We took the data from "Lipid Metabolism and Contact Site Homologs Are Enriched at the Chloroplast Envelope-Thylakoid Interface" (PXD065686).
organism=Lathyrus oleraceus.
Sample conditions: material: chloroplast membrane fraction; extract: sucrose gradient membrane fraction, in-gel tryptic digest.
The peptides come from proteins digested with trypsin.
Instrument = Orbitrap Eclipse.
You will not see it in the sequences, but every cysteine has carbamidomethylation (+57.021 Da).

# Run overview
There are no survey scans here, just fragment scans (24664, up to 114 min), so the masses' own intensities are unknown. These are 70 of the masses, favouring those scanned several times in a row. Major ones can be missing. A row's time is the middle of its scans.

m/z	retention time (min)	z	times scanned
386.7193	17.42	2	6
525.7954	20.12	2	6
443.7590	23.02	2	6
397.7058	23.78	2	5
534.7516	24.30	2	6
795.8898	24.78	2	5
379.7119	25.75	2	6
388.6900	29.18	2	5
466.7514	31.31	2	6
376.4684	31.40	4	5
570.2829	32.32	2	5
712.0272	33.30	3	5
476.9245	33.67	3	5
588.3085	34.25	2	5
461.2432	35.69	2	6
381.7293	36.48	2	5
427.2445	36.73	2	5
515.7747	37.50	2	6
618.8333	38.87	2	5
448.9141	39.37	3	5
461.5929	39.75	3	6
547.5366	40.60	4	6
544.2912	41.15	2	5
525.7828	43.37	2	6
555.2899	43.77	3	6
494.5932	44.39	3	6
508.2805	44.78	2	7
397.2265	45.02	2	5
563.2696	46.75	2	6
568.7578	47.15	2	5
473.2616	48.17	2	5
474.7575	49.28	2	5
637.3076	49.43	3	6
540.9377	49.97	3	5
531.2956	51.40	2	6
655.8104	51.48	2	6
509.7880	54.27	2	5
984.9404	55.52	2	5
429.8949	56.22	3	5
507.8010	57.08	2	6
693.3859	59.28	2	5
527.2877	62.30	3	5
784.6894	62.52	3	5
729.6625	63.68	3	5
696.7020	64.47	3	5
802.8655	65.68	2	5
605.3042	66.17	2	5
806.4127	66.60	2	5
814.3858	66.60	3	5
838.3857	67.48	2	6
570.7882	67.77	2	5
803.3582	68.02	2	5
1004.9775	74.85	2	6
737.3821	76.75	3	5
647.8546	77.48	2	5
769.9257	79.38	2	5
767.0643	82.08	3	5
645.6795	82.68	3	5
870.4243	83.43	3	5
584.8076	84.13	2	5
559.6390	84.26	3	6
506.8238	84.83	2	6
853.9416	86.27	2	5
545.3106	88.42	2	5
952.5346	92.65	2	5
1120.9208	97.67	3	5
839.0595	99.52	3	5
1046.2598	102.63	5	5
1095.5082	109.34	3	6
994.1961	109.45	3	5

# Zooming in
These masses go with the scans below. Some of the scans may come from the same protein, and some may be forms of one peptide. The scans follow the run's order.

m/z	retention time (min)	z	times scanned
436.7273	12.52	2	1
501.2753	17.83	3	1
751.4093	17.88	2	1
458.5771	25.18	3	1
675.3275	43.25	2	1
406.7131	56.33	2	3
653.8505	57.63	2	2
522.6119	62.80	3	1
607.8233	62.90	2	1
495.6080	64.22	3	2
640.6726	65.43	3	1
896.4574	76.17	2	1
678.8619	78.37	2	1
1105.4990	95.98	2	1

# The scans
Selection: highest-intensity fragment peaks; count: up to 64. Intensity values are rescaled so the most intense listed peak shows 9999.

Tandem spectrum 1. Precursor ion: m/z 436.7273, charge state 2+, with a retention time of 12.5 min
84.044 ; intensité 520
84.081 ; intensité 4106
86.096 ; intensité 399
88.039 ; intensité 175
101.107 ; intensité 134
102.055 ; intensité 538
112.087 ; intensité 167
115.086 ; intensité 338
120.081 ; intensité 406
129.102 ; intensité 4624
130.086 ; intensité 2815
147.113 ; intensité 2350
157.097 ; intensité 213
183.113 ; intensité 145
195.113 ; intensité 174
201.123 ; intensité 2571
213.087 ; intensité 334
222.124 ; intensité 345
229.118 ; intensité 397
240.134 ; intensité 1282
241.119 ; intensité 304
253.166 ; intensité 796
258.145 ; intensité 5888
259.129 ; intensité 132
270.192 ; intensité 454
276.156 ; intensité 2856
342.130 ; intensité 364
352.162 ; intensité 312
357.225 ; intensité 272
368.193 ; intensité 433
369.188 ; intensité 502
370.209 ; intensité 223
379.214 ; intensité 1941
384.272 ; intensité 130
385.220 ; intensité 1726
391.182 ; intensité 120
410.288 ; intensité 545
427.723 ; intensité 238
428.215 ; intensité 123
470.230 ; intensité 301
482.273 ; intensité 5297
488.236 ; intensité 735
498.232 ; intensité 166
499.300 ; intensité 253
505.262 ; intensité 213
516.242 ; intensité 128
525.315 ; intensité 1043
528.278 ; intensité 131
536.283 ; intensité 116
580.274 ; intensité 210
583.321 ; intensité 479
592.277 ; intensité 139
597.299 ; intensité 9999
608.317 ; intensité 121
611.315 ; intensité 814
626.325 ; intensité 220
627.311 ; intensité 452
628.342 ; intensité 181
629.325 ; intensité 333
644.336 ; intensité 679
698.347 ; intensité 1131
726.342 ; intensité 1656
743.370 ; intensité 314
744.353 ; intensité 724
Best hit: DLRPDEK, 0.99
From: Tocopherol O-methyltransferase (KIW84_060660, A0A9D4W3I7)
Identified fragments: 84.044 [Imm-E-H2O] | 84.081 [Imm-K-NH3] | 86.096 [Imm-L/I] | 88.039 [a1] | 101.107 [Imm-K] | 102.055 [Imm-E] | 112.087 [Imm-R-NH3] | 129.102 [y1-H2O] | 130.086 [y1-NH3] | 147.113 [y1] | 201.123 [a2] | 213.087 [int. PD] | 229.118 [b2] | 258.145 [y2-H2O] | 259.129 [y2-NH3] | 270.192 [int. LR] | 276.156 [y2] | 342.130 [int. PDE] | 357.225 [a3] | 368.193 [b3-NH3] | 369.188 [int. RPD] | 370.209 [y6-H2O++] | 379.214 [y6++] | 385.220 [b3] | 391.182 [y3] | 427.723 [parent-H2O++] | 428.215 [parent-NH3++] | 470.230 [y4-H2O] | 482.273 [b4] | 488.236 [y4] | 498.232 [int. RPDE] | 580.274 [b5-NH3] | 597.299 [b5] | 626.325 [y5-H2O] | 627.311 [y5-NH3] | 644.336 [y5] | 698.347 [a6] | 726.342 [b6]

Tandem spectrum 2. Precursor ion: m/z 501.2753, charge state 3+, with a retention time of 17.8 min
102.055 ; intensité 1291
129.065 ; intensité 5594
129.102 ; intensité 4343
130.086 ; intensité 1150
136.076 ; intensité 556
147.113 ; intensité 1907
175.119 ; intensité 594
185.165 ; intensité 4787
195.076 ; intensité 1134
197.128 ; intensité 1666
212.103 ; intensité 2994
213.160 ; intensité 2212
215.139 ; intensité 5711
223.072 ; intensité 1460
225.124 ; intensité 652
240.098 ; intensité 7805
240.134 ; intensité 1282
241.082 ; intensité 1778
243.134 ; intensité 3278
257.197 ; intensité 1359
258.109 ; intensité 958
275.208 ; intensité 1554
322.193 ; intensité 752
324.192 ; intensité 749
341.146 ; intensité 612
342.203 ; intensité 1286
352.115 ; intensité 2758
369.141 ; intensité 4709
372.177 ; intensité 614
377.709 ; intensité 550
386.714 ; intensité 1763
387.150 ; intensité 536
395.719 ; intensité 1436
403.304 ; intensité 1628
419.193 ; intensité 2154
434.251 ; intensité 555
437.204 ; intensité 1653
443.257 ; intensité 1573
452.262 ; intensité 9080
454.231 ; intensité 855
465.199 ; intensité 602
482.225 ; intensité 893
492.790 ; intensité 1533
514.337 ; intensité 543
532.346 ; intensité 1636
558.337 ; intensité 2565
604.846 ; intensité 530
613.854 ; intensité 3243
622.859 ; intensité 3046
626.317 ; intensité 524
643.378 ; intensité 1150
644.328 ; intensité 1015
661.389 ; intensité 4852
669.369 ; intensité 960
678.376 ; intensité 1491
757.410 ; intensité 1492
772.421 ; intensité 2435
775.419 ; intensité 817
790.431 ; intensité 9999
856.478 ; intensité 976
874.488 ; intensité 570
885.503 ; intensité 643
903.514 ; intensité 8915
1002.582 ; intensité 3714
Best hit: EQEIVLEEEKKK, 0.99
From: Tocopherol O-methyltransferase (KIW84_060660, A0A9D4W3I7)
Identified fragments: 102.055 [a1] | 129.102 [y1-H2O] | 130.086 [y1-NH3] | 147.113 [y1] | 185.165 [int. IV-CO] | 213.160 [int. IV] | 215.139 [int. EI-CO] | 225.124 [int. EI-H2O] | 240.098 [b2-H2O] | 241.082 [b2-NH3] | 243.134 [int. EI] | 257.197 [y2-H2O] | 258.109 [b2] | 275.208 [y2] | 322.193 [y5-H2O++] | 324.192 [int. EIV-H2O] | 342.203 [int. EIV] | 369.141 [b3-H2O] | 372.177 [int. LEE] | 386.714 [y6-H2O++] | 387.150 [b3] | 395.719 [y6++] | 403.304 [y3] | 443.257 [y7-H2O++] | 452.262 [y7++] | 482.225 [b4-H2O] | 492.790 [y8-H2O++] | 514.337 [y4-H2O] | 532.346 [y4] | 558.337 [y9++] | 613.854 [y10-H2O++] | 622.859 [y10++] | 643.378 [y5-H2O] | 661.389 [y5] | 678.376 [y11-NH3++] | 772.421 [y6-H2O] | 790.431 [y6] | 885.503 [y7-H2O] | 903.514 [y7] | 1002.582 [y8]

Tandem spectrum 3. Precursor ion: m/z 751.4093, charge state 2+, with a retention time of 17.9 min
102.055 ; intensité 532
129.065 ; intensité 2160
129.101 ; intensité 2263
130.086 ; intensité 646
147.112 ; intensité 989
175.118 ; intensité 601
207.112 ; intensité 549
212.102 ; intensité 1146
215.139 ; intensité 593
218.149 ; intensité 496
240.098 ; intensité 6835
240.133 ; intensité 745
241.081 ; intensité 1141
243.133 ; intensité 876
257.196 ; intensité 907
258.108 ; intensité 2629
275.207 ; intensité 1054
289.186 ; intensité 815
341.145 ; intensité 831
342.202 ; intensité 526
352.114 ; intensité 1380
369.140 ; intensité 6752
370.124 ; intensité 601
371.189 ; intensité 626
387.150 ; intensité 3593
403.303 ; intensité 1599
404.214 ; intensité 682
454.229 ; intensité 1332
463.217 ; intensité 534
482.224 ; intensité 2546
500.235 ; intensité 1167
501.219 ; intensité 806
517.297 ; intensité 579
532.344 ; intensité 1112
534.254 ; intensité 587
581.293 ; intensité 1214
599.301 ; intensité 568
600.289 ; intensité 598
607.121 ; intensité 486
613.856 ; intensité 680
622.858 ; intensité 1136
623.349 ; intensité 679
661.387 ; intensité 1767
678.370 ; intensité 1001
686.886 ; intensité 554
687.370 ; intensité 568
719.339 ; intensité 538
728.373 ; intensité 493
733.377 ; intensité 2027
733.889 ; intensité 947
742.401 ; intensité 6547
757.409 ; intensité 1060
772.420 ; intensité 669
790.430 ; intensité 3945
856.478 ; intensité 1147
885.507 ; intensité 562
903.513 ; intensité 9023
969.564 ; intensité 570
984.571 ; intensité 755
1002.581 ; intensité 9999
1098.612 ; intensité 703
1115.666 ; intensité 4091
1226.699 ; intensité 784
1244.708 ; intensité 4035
The same neutral mass as scan 2, in a different charge state and at about the same time. Shared peaks include scan 2's y2, y3, y4, y5, y6, y7, y8 and y10++.
Best hit: EQEIVLEEEKKK, 0.99
From: Tocopherol O-methyltransferase (KIW84_060660, A0A9D4W3I7)
Identified fragments: 102.055 [a1] | 129.101 [y1-H2O] | 130.086 [y1-NH3] | 147.112 [y1] | 215.139 [int. EI-CO] | 240.098 [b2-H2O] | 241.081 [b2-NH3] | 243.133 [int. EI] | 257.196 [y2-H2O] | 258.108 [b2] | 275.207 [y2] | 342.202 [int. EIV] | 369.140 [b3-H2O] | 370.124 [b3-NH3] | 371.189 [int. QEI] | 387.150 [b3] | 403.303 [y3] | 482.224 [b4-H2O] | 500.235 [b4] | 501.219 [int. LEEE] | 532.344 [y4] | 581.293 [b5-H2O] | 599.301 [b5] | 613.856 [y10-H2O++] | 622.858 [y10++] | 661.387 [y5] | 678.370 [y11-NH3++] | 686.886 [y11++] | 742.401 [parent-H2O++] | 772.420 [y6-H2O] | 790.430 [y6] | 885.507 [y7-H2O] | 903.513 [y7] | 984.571 [y8-H2O] | 1002.581 [y8] | 1115.666 [y9] | 1226.699 [y10-H2O] | 1244.708 [y10]

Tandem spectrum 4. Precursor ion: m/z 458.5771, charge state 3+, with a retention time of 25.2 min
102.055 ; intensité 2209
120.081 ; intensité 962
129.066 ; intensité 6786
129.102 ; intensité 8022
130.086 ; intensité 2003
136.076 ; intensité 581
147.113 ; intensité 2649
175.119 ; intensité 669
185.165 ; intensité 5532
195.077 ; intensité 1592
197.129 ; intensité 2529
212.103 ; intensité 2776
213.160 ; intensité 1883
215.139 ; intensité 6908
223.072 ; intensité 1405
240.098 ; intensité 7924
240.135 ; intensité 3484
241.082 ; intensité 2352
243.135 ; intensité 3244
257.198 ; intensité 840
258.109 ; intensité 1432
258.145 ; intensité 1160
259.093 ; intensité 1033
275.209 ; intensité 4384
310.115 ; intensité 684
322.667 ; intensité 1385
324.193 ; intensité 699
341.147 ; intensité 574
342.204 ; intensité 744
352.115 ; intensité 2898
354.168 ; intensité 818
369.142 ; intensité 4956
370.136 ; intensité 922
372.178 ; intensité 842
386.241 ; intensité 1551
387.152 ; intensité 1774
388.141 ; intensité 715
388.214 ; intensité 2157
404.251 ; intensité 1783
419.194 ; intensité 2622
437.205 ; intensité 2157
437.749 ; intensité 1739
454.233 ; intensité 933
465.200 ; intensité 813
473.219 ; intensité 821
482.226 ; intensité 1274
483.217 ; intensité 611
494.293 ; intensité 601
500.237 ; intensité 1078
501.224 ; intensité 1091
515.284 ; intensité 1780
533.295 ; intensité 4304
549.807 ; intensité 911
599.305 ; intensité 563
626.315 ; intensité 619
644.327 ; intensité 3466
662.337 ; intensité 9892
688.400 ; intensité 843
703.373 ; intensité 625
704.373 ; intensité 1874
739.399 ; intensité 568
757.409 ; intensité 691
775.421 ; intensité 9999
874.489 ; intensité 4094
Relative to scan 3, the neutral mass is about 128.09 Da lighter. Recurring here: scan 3's b2, b3, b4, b5, y1 and y2. Shifted by that mass: that scan's y4 to 404.251 (y3 here), y5 to 533.295 (y4 here), y6 to 662.337 (y5 here), y7 to 775.421 (y6 here), y8 to 874.489 (y7 here).
Best hit: EQEIVLEEEKK, 0.99
From: Tocopherol O-methyltransferase (KIW84_060660, A0A9D4W3I7)
Identified fragments: 102.055 [a1] | 129.102 [y1-H2O] | 130.086 [y1-NH3] | 147.113 [y1] | 185.165 [int. IV-CO] | 213.160 [int. IV] | 215.139 [int. EI-CO] | 240.098 [b2-H2O] | 241.082 [b2-NH3] | 243.135 [int. EI] | 257.198 [y2-H2O] | 258.109 [b2] | 258.145 [y4-H2O++] | 259.093 [int. EE] | 275.209 [y2] | 322.667 [y5-H2O++] | 324.193 [int. EIV-H2O] | 342.204 [int. EIV] | 354.168 [int. LEE-H2O] | 369.142 [b3-H2O] | 372.178 [int. LEE] | 386.241 [y3-H2O] | 387.152 [b3] | 388.214 [y6++] | 404.251 [y3] | 437.749 [y7++] | 482.226 [b4-H2O] | 494.293 [y8++] | 500.237 [b4] | 501.224 [int. LEEE] | 515.284 [y4-H2O] | 533.295 [y4] | 549.807 [y9-H2O++] | 599.305 [b5] | 644.327 [y5-H2O] | 662.337 [y5] | 757.409 [y6-H2O] | 775.421 [y6] | 874.489 [y7]

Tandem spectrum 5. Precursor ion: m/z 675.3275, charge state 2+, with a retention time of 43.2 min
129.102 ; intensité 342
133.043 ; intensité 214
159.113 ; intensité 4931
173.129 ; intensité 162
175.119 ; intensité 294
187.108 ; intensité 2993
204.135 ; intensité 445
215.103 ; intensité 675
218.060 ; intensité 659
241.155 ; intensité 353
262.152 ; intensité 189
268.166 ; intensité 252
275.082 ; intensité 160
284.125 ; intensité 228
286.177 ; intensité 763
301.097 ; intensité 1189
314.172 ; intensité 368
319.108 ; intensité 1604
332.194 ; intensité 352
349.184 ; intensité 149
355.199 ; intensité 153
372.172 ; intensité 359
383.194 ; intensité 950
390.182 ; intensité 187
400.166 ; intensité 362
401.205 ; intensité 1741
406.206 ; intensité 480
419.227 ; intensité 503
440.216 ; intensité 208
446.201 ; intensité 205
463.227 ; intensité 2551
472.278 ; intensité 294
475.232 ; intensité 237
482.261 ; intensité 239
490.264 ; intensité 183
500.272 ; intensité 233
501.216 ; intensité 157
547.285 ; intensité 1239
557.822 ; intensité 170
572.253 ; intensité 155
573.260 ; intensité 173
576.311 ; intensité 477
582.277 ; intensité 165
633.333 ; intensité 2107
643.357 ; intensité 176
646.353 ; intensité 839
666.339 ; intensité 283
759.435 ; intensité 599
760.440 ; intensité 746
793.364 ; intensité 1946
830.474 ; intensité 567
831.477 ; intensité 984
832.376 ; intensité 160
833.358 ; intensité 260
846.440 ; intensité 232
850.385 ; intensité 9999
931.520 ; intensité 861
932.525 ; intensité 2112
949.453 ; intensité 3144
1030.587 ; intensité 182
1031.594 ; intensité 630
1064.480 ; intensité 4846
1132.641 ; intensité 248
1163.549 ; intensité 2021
Best hit: SVVDVGCGIGGSSR, 0.99
From: Tocopherol O-methyltransferase (KIW84_060660, A0A9D4W3I7)
Identified fragments: 133.043 [Imm-C(cam)] | 159.113 [a2] | 175.119 [y1] | 187.108 [b2] | 215.103 [int. VD] | 262.152 [y2] | 268.166 [b3-H2O] | 275.082 [int. GCG] | 286.177 [b3] | 314.172 [int. VVD] | 349.184 [y3] | 383.194 [b4-H2O] | 401.205 [b4] | 406.206 [y4] | 446.201 [y5-NH3] | 463.227 [y5] | 472.278 [a5] | 475.232 [y10++] | 482.261 [b5-H2O] | 500.272 [b5] | 576.311 [y6] | 582.277 [y12++] | 633.333 [y7] | 793.364 [y8] | 832.376 [y9-H2O] | 833.358 [y9-NH3] | 850.385 [y9] | 949.453 [y10] | 1064.480 [y11] | 1163.549 [y12]
Apparently also in the isolation window: CGTVTALVGASGAGK [z=2] - 204.135 [y2] | 218.060 [b2] | 319.108 [b3] | 332.194 [y4] | 419.227 [y5] | 490.264 [y6] | 547.285 [y7] | 646.353 [y8] | 759.435 [y9] | 830.474 [y10] | 931.520 [y11] | 1030.587 [y12]

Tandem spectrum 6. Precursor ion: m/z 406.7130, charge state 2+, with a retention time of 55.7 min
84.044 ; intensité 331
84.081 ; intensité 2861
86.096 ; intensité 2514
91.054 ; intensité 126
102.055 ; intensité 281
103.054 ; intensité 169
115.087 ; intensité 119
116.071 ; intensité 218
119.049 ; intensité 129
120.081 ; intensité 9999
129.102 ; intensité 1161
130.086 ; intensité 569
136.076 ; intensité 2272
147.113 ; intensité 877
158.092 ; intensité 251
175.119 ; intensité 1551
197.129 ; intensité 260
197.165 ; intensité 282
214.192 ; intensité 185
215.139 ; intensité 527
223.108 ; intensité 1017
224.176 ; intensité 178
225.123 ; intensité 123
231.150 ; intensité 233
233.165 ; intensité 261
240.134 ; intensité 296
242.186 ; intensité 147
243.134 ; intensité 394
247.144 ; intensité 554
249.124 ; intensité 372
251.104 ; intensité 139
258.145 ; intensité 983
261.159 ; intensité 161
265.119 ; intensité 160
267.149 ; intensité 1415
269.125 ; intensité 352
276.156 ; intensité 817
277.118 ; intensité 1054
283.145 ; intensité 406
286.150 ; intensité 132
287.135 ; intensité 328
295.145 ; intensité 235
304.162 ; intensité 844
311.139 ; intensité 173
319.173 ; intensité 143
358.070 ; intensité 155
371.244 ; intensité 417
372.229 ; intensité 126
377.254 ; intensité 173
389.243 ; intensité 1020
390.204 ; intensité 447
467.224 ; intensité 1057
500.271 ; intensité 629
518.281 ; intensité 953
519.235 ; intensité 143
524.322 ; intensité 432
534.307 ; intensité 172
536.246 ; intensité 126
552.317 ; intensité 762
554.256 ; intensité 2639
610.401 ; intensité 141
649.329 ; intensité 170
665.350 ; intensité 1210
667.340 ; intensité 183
Best hit: none found

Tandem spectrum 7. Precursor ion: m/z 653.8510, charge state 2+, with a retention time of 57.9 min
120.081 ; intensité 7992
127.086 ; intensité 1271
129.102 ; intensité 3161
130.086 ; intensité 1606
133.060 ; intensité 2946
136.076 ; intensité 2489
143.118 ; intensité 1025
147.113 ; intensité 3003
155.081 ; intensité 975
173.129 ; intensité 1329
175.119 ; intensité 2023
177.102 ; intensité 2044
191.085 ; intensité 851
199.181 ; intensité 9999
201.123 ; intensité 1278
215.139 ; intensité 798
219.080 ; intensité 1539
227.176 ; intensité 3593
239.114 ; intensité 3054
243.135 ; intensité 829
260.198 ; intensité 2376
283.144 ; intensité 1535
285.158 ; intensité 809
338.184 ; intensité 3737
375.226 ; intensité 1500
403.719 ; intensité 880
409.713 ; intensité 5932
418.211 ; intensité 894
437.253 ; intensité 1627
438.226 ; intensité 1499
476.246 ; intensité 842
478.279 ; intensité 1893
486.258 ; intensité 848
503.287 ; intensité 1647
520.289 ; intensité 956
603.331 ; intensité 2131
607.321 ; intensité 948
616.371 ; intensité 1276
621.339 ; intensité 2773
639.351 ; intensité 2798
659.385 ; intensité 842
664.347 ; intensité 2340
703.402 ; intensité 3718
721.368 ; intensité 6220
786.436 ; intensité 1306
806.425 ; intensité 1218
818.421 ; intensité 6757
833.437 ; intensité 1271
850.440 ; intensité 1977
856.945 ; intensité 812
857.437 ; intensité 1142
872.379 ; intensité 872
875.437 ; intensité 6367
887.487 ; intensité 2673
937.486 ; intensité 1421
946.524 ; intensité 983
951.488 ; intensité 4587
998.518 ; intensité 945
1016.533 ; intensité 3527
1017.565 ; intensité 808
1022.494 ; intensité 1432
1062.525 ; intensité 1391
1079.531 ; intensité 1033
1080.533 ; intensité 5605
Best hit: LLETM[Oxidation]SLQDIK, 0.99
From: Tocopherol O-methyltransferase (KIW84_060660, A0A9D4W3I7)
Identified fragments: 129.102 [y1-H2O] | 130.086 [y1-NH3] | 147.113 [y1] | 199.181 [a2] | 227.176 [b2] | 260.198 [y2] | 375.226 [y3] | 476.246 [y8++] | 486.258 [y4-NH3] | 503.287 [y4] | 616.371 [y5] | 703.402 [y6] | 786.436 [y7-CH4SO] | 850.440 [y7] | 887.487 [y8-CH4SO] | 951.488 [y8] | 1016.533 [y9-CH4SO] | 1062.525 [y9-H2O] | 1080.533 [y9]

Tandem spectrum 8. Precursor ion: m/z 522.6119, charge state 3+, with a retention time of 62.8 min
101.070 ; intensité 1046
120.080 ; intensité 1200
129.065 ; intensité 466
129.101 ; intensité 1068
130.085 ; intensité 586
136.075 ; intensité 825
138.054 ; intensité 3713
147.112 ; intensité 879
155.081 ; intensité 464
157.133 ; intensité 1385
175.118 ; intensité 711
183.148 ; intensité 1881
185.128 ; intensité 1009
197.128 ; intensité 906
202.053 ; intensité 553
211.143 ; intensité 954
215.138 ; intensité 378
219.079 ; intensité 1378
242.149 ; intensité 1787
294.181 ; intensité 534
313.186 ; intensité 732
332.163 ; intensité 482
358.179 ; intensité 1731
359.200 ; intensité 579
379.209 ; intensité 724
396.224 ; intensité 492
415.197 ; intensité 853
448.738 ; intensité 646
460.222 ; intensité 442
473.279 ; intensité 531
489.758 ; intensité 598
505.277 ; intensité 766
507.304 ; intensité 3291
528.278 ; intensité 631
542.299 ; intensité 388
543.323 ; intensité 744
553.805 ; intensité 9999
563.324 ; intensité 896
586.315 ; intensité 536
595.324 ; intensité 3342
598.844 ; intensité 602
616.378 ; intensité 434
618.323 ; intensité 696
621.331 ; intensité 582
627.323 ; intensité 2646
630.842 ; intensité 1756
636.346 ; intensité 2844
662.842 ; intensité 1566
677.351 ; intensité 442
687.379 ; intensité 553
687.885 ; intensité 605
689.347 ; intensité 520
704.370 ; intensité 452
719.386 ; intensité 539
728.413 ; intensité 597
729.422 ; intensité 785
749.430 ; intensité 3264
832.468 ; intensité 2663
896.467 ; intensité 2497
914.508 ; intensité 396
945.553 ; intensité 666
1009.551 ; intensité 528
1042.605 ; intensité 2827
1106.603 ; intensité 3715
Best hit: GALAM[Oxidation]PLM[Oxidation]IEGFRK, 0.99
From: Tocopherol O-methyltransferase (KIW84_060660, A0A9D4W3I7)
Identified fragments: 101.070 [a2] | 120.080 [Imm-F] | 129.065 [b2] | 129.101 [y1-H2O] | 130.085 [y1-NH3] | 147.112 [y1] | 157.133 [int. AL-CO] | 183.148 [int. PL-CO] | 185.128 [int. AL] | 211.143 [int. PL] | 219.079 [int. AM[Oxidation]] | 242.149 [b3] | 313.186 [b4] | 332.163 [int. LAM[Oxidation]] | 358.179 [int. M[Oxidation]PL] | 396.224 [b5-CH4SO] | 448.738 [y7++] | 460.222 [b5] | 473.279 [y8-CH4SO++] | 505.277 [y8++] | 507.304 [y4] | 553.805 [y9++] | 595.324 [y10-CH4SO++] | 618.323 [y10-H2O++] | 627.323 [y10++] | 630.842 [y11-CH4SO++] | 636.346 [y5] | 662.842 [y11++] | 719.386 [y12++] | 749.430 [y6] | 832.468 [y7-CH4SO] | 896.467 [y7] | 945.553 [y8-CH4SO] | 1009.551 [y8] | 1042.605 [y9-CH4SO] | 1106.603 [y9]

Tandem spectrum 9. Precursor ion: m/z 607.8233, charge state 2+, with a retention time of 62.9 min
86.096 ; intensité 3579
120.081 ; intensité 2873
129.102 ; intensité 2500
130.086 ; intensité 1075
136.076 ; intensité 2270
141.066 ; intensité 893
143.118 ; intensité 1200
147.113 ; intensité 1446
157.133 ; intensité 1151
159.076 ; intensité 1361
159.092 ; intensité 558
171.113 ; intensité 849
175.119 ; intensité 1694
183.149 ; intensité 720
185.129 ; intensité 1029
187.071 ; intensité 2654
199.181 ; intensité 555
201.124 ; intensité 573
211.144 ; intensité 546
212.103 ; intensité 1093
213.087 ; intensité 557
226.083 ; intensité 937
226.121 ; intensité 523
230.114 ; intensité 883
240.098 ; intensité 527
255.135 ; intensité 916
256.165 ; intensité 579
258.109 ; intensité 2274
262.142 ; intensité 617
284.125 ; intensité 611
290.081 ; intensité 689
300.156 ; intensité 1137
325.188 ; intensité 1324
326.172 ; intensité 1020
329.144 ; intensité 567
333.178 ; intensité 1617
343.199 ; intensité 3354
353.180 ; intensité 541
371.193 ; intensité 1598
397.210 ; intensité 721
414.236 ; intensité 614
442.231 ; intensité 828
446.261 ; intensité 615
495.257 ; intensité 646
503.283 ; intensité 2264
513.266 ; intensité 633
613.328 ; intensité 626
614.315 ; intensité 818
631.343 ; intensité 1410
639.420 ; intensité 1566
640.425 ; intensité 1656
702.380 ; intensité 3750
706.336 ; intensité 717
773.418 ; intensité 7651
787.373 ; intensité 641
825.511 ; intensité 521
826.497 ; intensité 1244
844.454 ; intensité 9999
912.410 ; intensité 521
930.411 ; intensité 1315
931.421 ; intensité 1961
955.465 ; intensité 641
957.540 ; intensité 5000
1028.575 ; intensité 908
Best hit: AN[Deamidated]ALAAAQGLADK, 0.98
From: Tocopherol O-methyltransferase (KIW84_060660, A0A9D4W3I7)
Identified fragments: 86.096 [Imm-L/I] | 129.102 [y1-H2O] | 130.086 [y1-NH3] | 143.118 [int. GL-CO] | 147.113 [y1] | 157.133 [int. AL-CO] | 159.076 [a2] | 171.113 [int. GL] | 185.129 [int. AL] | 187.071 [b2] | 230.114 [a3] | 240.098 [b3-H2O] | 256.165 [int. ALA] | 258.109 [b3] | 262.142 [y2] | 300.156 [int. N[Deamidated]AL] | 333.178 [y3] | 343.199 [a4] | 353.180 [b4-H2O] | 371.193 [b4] | 414.236 [a5] | 442.231 [b5] | 446.261 [y4] | 495.257 [b6-H2O] | 503.283 [y5] | 513.266 [b6] | 613.328 [y6-H2O] | 614.315 [y6-NH3] | 631.343 [y6] | 702.380 [y7] | 773.418 [y8] | 844.454 [y9] | 957.540 [y10] | 1028.575 [y11]

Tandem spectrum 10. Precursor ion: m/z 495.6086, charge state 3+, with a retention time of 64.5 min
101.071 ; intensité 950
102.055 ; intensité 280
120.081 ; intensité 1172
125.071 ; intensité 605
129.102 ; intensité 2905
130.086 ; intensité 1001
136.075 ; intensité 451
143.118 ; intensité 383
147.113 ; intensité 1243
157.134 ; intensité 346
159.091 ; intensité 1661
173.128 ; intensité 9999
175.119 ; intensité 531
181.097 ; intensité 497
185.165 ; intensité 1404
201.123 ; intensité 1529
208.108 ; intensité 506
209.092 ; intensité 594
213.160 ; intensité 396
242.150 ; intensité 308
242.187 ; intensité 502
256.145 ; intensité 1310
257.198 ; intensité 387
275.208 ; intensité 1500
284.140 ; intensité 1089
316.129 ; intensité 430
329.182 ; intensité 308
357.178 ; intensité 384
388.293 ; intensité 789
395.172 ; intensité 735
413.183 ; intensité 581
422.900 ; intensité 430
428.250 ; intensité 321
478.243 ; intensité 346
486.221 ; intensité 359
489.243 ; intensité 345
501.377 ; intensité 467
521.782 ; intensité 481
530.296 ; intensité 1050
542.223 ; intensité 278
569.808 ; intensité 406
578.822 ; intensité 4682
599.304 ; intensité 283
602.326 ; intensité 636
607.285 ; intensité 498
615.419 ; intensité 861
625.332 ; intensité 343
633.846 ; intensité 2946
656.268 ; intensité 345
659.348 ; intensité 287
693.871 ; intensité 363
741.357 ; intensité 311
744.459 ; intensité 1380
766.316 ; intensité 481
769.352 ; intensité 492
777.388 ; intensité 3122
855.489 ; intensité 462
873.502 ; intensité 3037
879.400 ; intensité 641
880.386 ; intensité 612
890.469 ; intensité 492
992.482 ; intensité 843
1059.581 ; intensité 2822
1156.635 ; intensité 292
Best hit: SLQPWEENLLKK, 0.99
From: Tocopherol O-methyltransferase (KIW84_060660, A0A9D4W3I7)
Identified fragments: 101.071 [Imm-Q] | 102.055 [Imm-E] | 129.102 [y1-H2O] | 130.086 [y1-NH3] | 147.113 [y1] | 159.091 [Imm-W] | 173.128 [a2] | 201.123 [b2] | 242.150 [int. LQ] | 242.187 [int. LK] | 256.145 [int. PW-CO] | 257.198 [y2-H2O] | 275.208 [y2] | 284.140 [int. PW] | 316.129 [int. WE] | 329.182 [b3] | 357.178 [int. ENL] | 388.293 [y3] | 395.172 [int. PWE-H2O] | 413.183 [int. PWE] | 428.250 [y7-H2O++] | 486.221 [int. EENL] | 501.377 [y4] | 521.782 [y8-NH3++] | 530.296 [y8++] | 542.223 [int. PWEE] | 578.822 [y9++] | 615.419 [y5] | 633.846 [y10-H2O++] | 656.268 [int. PWEEN] | 741.357 [b6] | 744.459 [y6] | 769.352 [int. PWEENL] | 855.489 [y7-H2O] | 873.502 [y7] | 1059.581 [y8] | 1156.635 [y9]

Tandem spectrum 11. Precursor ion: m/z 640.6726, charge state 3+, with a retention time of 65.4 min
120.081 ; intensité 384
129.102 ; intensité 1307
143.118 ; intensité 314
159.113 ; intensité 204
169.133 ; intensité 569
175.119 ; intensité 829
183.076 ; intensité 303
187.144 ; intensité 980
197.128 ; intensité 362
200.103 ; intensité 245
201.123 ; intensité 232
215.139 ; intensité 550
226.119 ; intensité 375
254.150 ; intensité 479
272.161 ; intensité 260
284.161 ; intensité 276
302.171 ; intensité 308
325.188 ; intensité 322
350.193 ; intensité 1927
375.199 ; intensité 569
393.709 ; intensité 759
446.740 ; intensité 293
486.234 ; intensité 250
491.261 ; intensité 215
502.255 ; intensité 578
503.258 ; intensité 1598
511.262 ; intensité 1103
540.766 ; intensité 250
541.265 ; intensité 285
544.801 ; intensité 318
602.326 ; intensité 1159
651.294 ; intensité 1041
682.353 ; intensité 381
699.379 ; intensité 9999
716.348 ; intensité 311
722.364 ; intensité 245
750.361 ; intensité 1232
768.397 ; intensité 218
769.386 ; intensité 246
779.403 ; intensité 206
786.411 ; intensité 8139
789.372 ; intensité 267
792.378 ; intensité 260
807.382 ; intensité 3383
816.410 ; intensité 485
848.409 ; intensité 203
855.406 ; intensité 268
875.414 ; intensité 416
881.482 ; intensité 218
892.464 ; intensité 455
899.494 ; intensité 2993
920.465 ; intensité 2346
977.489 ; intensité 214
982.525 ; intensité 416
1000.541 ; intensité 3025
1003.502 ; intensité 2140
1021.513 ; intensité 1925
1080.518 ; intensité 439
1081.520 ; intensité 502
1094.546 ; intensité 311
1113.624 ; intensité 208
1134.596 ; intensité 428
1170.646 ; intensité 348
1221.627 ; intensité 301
Best hit: KFGASCVGITLSPVQAER, 0.99
From: Tocopherol O-methyltransferase (KIW84_060660, A0A9D4W3I7)
Identified fragments: 120.081 [Imm-F] | 169.133 [int. PV-CO] | 175.119 [y1] | 187.144 [int. IT-CO] | 197.128 [int. PV] | 200.103 [int. QA] | 201.123 [int. LS] | 215.139 [int. IT] | 254.150 [int. GIT-H2O] | 272.161 [int. GIT] | 284.161 [int. SPV] | 302.171 [int. TLS] | 325.188 [int. PVQ] | 350.193 [y6++] | 375.199 [y3] | 393.709 [y7++] | 486.234 [y4-NH3] | 491.261 [b5] | 502.255 [b10-H2O++] | 503.258 [y4] | 511.262 [b10++] | 602.326 [y5] | 651.294 [b6] | 682.353 [y6-NH3] | 699.379 [y6] | 722.364 [a7] | 750.361 [b7] | 768.397 [y7-H2O] | 769.386 [y7-NH3] | 786.411 [y7] | 789.372 [b8-H2O] | 807.382 [b8] | 881.482 [y8-H2O] | 899.494 [y8] | 920.465 [b9] | 982.525 [y9-H2O] | 1000.541 [y9] | 1003.502 [b10-H2O] | 1021.513 [b10] | 1113.624 [y10] | 1134.596 [b11] | 1170.646 [y11] | 1221.627 [b12]

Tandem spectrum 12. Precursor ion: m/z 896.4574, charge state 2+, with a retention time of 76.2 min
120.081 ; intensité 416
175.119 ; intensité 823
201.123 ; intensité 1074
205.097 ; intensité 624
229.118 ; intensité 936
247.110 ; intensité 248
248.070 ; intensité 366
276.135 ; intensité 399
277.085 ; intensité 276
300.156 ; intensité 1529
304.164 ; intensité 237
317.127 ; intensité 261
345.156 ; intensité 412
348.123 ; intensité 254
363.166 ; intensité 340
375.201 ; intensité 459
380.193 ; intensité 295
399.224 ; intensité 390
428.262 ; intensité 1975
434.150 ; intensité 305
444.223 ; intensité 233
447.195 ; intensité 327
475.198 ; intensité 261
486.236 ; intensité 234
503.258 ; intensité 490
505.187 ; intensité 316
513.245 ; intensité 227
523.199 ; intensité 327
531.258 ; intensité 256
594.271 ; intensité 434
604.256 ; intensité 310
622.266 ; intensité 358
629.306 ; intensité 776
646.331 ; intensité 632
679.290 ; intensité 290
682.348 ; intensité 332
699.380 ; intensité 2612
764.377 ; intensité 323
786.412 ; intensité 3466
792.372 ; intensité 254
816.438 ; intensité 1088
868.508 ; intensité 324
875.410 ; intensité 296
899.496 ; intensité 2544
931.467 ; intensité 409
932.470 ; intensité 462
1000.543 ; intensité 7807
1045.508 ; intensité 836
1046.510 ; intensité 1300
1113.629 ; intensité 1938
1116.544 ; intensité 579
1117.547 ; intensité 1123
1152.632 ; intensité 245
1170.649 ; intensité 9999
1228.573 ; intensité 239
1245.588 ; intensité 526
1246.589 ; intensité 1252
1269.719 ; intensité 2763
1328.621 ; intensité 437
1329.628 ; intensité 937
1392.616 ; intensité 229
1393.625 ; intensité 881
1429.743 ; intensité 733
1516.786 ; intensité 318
Compared with scan 11, this peptide measures about 128.10 Da lighter. Recurring here: that scan's y3, y4, y6, y7, y8, y9, y10 and y11. Moved by the same mass: scan 11's b5 to 363.166 (b4 here), b6 to 523.199 (b5 here), b7 to 622.266 (b6 here), b8 to 679.290 (b7 here), b9 to 792.372 (b8 here).
Best hit: FGASCVGITLSPVQAER, 0.99
From: Tocopherol O-methyltransferase (KIW84_060660, A0A9D4W3I7)
Identified fragments: 120.081 [Imm-F] | 175.119 [y1] | 201.123 [int. LS] | 205.097 [b2] | 248.070 [int. SC] | 276.135 [b3] | 304.164 [y2] | 317.127 [int. CVG] | 345.156 [b4-H2O] | 363.166 [b4] | 375.201 [y3] | 399.224 [int. TLSP] | 486.236 [y4-NH3] | 503.258 [y4] | 505.187 [b5-H2O] | 523.199 [b5] | 594.271 [a6] | 604.256 [b6-H2O] | 622.266 [b6] | 679.290 [b7] | 682.348 [y6-NH3] | 699.380 [y6] | 764.377 [a8] | 786.412 [y7] | 792.372 [b8] | 875.410 [b9-H2O] | 899.496 [y8] | 1000.543 [y9] | 1113.629 [y10] | 1152.632 [y11-H2O] | 1170.649 [y11] | 1269.719 [y12] | 1429.743 [y13] | 1516.786 [y14]

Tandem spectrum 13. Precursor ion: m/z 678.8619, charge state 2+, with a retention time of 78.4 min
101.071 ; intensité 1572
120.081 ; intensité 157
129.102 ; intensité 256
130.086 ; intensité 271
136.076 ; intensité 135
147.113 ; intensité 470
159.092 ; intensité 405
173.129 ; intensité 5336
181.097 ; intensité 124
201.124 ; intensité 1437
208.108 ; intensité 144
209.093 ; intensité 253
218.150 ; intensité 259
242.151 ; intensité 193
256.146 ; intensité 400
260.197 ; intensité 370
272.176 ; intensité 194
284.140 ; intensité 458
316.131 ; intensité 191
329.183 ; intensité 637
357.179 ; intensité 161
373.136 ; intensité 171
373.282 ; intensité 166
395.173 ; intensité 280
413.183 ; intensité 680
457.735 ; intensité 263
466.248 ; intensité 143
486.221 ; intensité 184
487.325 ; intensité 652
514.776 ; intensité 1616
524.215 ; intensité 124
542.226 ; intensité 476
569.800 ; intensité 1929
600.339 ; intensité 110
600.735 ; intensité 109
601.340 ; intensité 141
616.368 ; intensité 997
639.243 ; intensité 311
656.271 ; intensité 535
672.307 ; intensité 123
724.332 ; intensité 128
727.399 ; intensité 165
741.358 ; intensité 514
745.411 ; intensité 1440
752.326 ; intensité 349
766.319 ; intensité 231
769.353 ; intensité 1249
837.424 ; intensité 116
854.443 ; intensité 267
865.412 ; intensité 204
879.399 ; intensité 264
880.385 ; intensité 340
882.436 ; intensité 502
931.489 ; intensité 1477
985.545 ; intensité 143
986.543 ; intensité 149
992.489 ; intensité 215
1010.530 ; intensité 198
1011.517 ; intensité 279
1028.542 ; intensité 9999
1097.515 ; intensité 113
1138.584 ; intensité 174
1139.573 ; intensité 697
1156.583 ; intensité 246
Against scan 10, the neutral mass is about 128.09 Da lighter. Recurring here: that scan's b2, b3, b6 and y1. Shifted by that mass: scan 10's y3 to 260.197 (y2 here), y4 to 373.282 (y3 here), y5 to 487.325 (y4 here), y6 to 616.368 (y5 here), y7 to 745.411 (y6 here).
Best hit: SLQPWEENLLK, 0.99
From: Tocopherol O-methyltransferase (KIW84_060660, A0A9D4W3I7)
Identified fragments: 101.071 [Imm-Q] | 129.102 [y1-H2O] | 130.086 [y1-NH3] | 147.113 [y1] | 159.092 [Imm-W] | 173.129 [a2] | 201.124 [b2] | 242.151 [int. LQ] | 256.146 [int. PW-CO] | 260.197 [y2] | 284.140 [int. PW] | 316.131 [int. WE] | 329.183 [b3] | 357.179 [int. ENL] | 373.136 [int. EEN] | 373.282 [y3] | 395.173 [int. PWE-H2O] | 413.183 [int. PWE] | 457.735 [y7-NH3++] | 466.248 [y7++] | 486.221 [int. EENL] | 487.325 [y4] | 514.776 [y8++] | 542.226 [int. PWEE] | 569.800 [y9-H2O++] | 616.368 [y5] | 656.271 [int. PWEEN] | 724.332 [b6-NH3] | 727.399 [y6-H2O] | 741.358 [b6] | 745.411 [y6] | 769.353 [int. PWEENL] | 931.489 [y7] | 1010.530 [y8-H2O] | 1011.517 [y8-NH3] | 1028.542 [y8] | 1138.584 [y9-H2O] | 1139.573 [y9-NH3]

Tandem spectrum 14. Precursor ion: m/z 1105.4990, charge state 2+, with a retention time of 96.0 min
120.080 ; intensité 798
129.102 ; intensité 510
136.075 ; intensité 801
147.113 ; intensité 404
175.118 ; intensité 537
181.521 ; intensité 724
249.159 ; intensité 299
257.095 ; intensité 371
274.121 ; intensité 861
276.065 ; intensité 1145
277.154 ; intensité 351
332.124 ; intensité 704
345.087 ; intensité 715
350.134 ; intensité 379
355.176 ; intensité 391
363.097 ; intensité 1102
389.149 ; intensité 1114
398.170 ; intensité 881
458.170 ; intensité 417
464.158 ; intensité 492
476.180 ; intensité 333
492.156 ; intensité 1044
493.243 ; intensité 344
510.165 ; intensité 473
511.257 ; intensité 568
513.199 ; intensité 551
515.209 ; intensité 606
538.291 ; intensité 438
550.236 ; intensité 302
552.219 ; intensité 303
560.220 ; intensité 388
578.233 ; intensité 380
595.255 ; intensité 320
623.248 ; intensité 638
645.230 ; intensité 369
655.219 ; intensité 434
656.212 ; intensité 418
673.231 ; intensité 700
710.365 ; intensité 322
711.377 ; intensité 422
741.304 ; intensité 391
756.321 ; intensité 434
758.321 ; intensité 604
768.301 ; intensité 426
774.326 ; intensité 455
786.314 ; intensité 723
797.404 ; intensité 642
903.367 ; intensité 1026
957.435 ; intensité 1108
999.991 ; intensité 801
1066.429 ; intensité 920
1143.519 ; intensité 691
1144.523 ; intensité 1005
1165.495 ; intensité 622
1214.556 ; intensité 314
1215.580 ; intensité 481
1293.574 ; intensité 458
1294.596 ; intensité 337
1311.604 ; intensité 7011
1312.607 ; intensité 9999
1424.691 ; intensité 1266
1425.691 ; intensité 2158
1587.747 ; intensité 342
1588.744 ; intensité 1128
Best hit: ICDSFYLPAWCSTAEYVK, 0.99
From: Tocopherol O-methyltransferase (KIW84_060660, A0A9D4W3I7)
Identified fragments: 120.080 [Imm-F] | 129.102 [y1-H2O] | 136.075 [Imm-Y] | 147.113 [y1] | 274.121 [b2] | 332.124 [int. DSF-H2O] | 345.087 [int. CDS-H2O] | 350.134 [int. DSF] | 355.176 [int. PAW] | 363.097 [int. CDS] | 389.149 [b3] | 398.170 [int. SFY] | 458.170 [b4-H2O] | 476.180 [b4] | 510.165 [int. CDSF] | 511.257 [int. SFYL] | 513.199 [int. DSFY] | 515.209 [int. PAWC] | 538.291 [y4] | 595.255 [a5] | 623.248 [b5] | 710.365 [y6] | 758.321 [a6] | 768.301 [b6-H2O] | 786.314 [b6] | 797.404 [y7] | 957.435 [y8] | 1143.519 [y9] | 1214.556 [y10] | 1293.574 [y11-H2O] | 1294.596 [y11-NH3] | 1311.604 [y11] | 1312.607 [y11 13C] | 1424.691 [y12] | 1425.691 [y12 13C] | 1587.747 [y13]

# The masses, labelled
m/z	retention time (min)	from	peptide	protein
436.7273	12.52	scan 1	DLRPDEK	Tocopherol O-methyltransferase (A0A9D4W3I7)
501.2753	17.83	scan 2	EQEIVLEEEKKK	Tocopherol O-methyltransferase (A0A9D4W3I7)
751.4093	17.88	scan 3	EQEIVLEEEKKK	Tocopherol O-methyltransferase (A0A9D4W3I7)
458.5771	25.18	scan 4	EQEIVLEEEKK	Tocopherol O-methyltransferase (A0A9D4W3I7)
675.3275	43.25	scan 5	SVVDVGCGIGGSSR	Tocopherol O-methyltransferase (A0A9D4W3I7)
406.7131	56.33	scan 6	unknown	-
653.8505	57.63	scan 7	LLETM[Oxidation]SLQDIK	Tocopherol O-methyltransferase (A0A9D4W3I7)
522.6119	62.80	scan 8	GALAM[Oxidation]PLM[Oxidation]IEGFRK	Tocopherol O-methyltransferase (A0A9D4W3I7)
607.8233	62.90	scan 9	AN[Deamidated]ALAAAQGLADK	Tocopherol O-methyltransferase (A0A9D4W3I7)
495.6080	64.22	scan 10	SLQPWEENLLKK	Tocopherol O-methyltransferase (A0A9D4W3I7)
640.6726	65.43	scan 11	KFGASCVGITLSPVQAER	Tocopherol O-methyltransferase (A0A9D4W3I7)
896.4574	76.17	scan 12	FGASCVGITLSPVQAER	Tocopherol O-methyltransferase (A0A9D4W3I7)
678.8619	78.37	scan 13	SLQPWEENLLK	Tocopherol O-methyltransferase (A0A9D4W3I7)
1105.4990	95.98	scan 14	ICDSFYLPAWCSTAEYVK	Tocopherol O-methyltransferase (A0A9D4W3I7)

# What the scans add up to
- Scans 1, 2, 3, 4, 5, 7, 8, 9, 10, 11, 12, 13 and 14: 12 peptides of Tocopherol O-methyltransferase (KIW84_060660, A0A9D4W3I7). These scans cover residues 56-67, 134-147, 152-182, 241-288 and 326-339 of its 354 residues.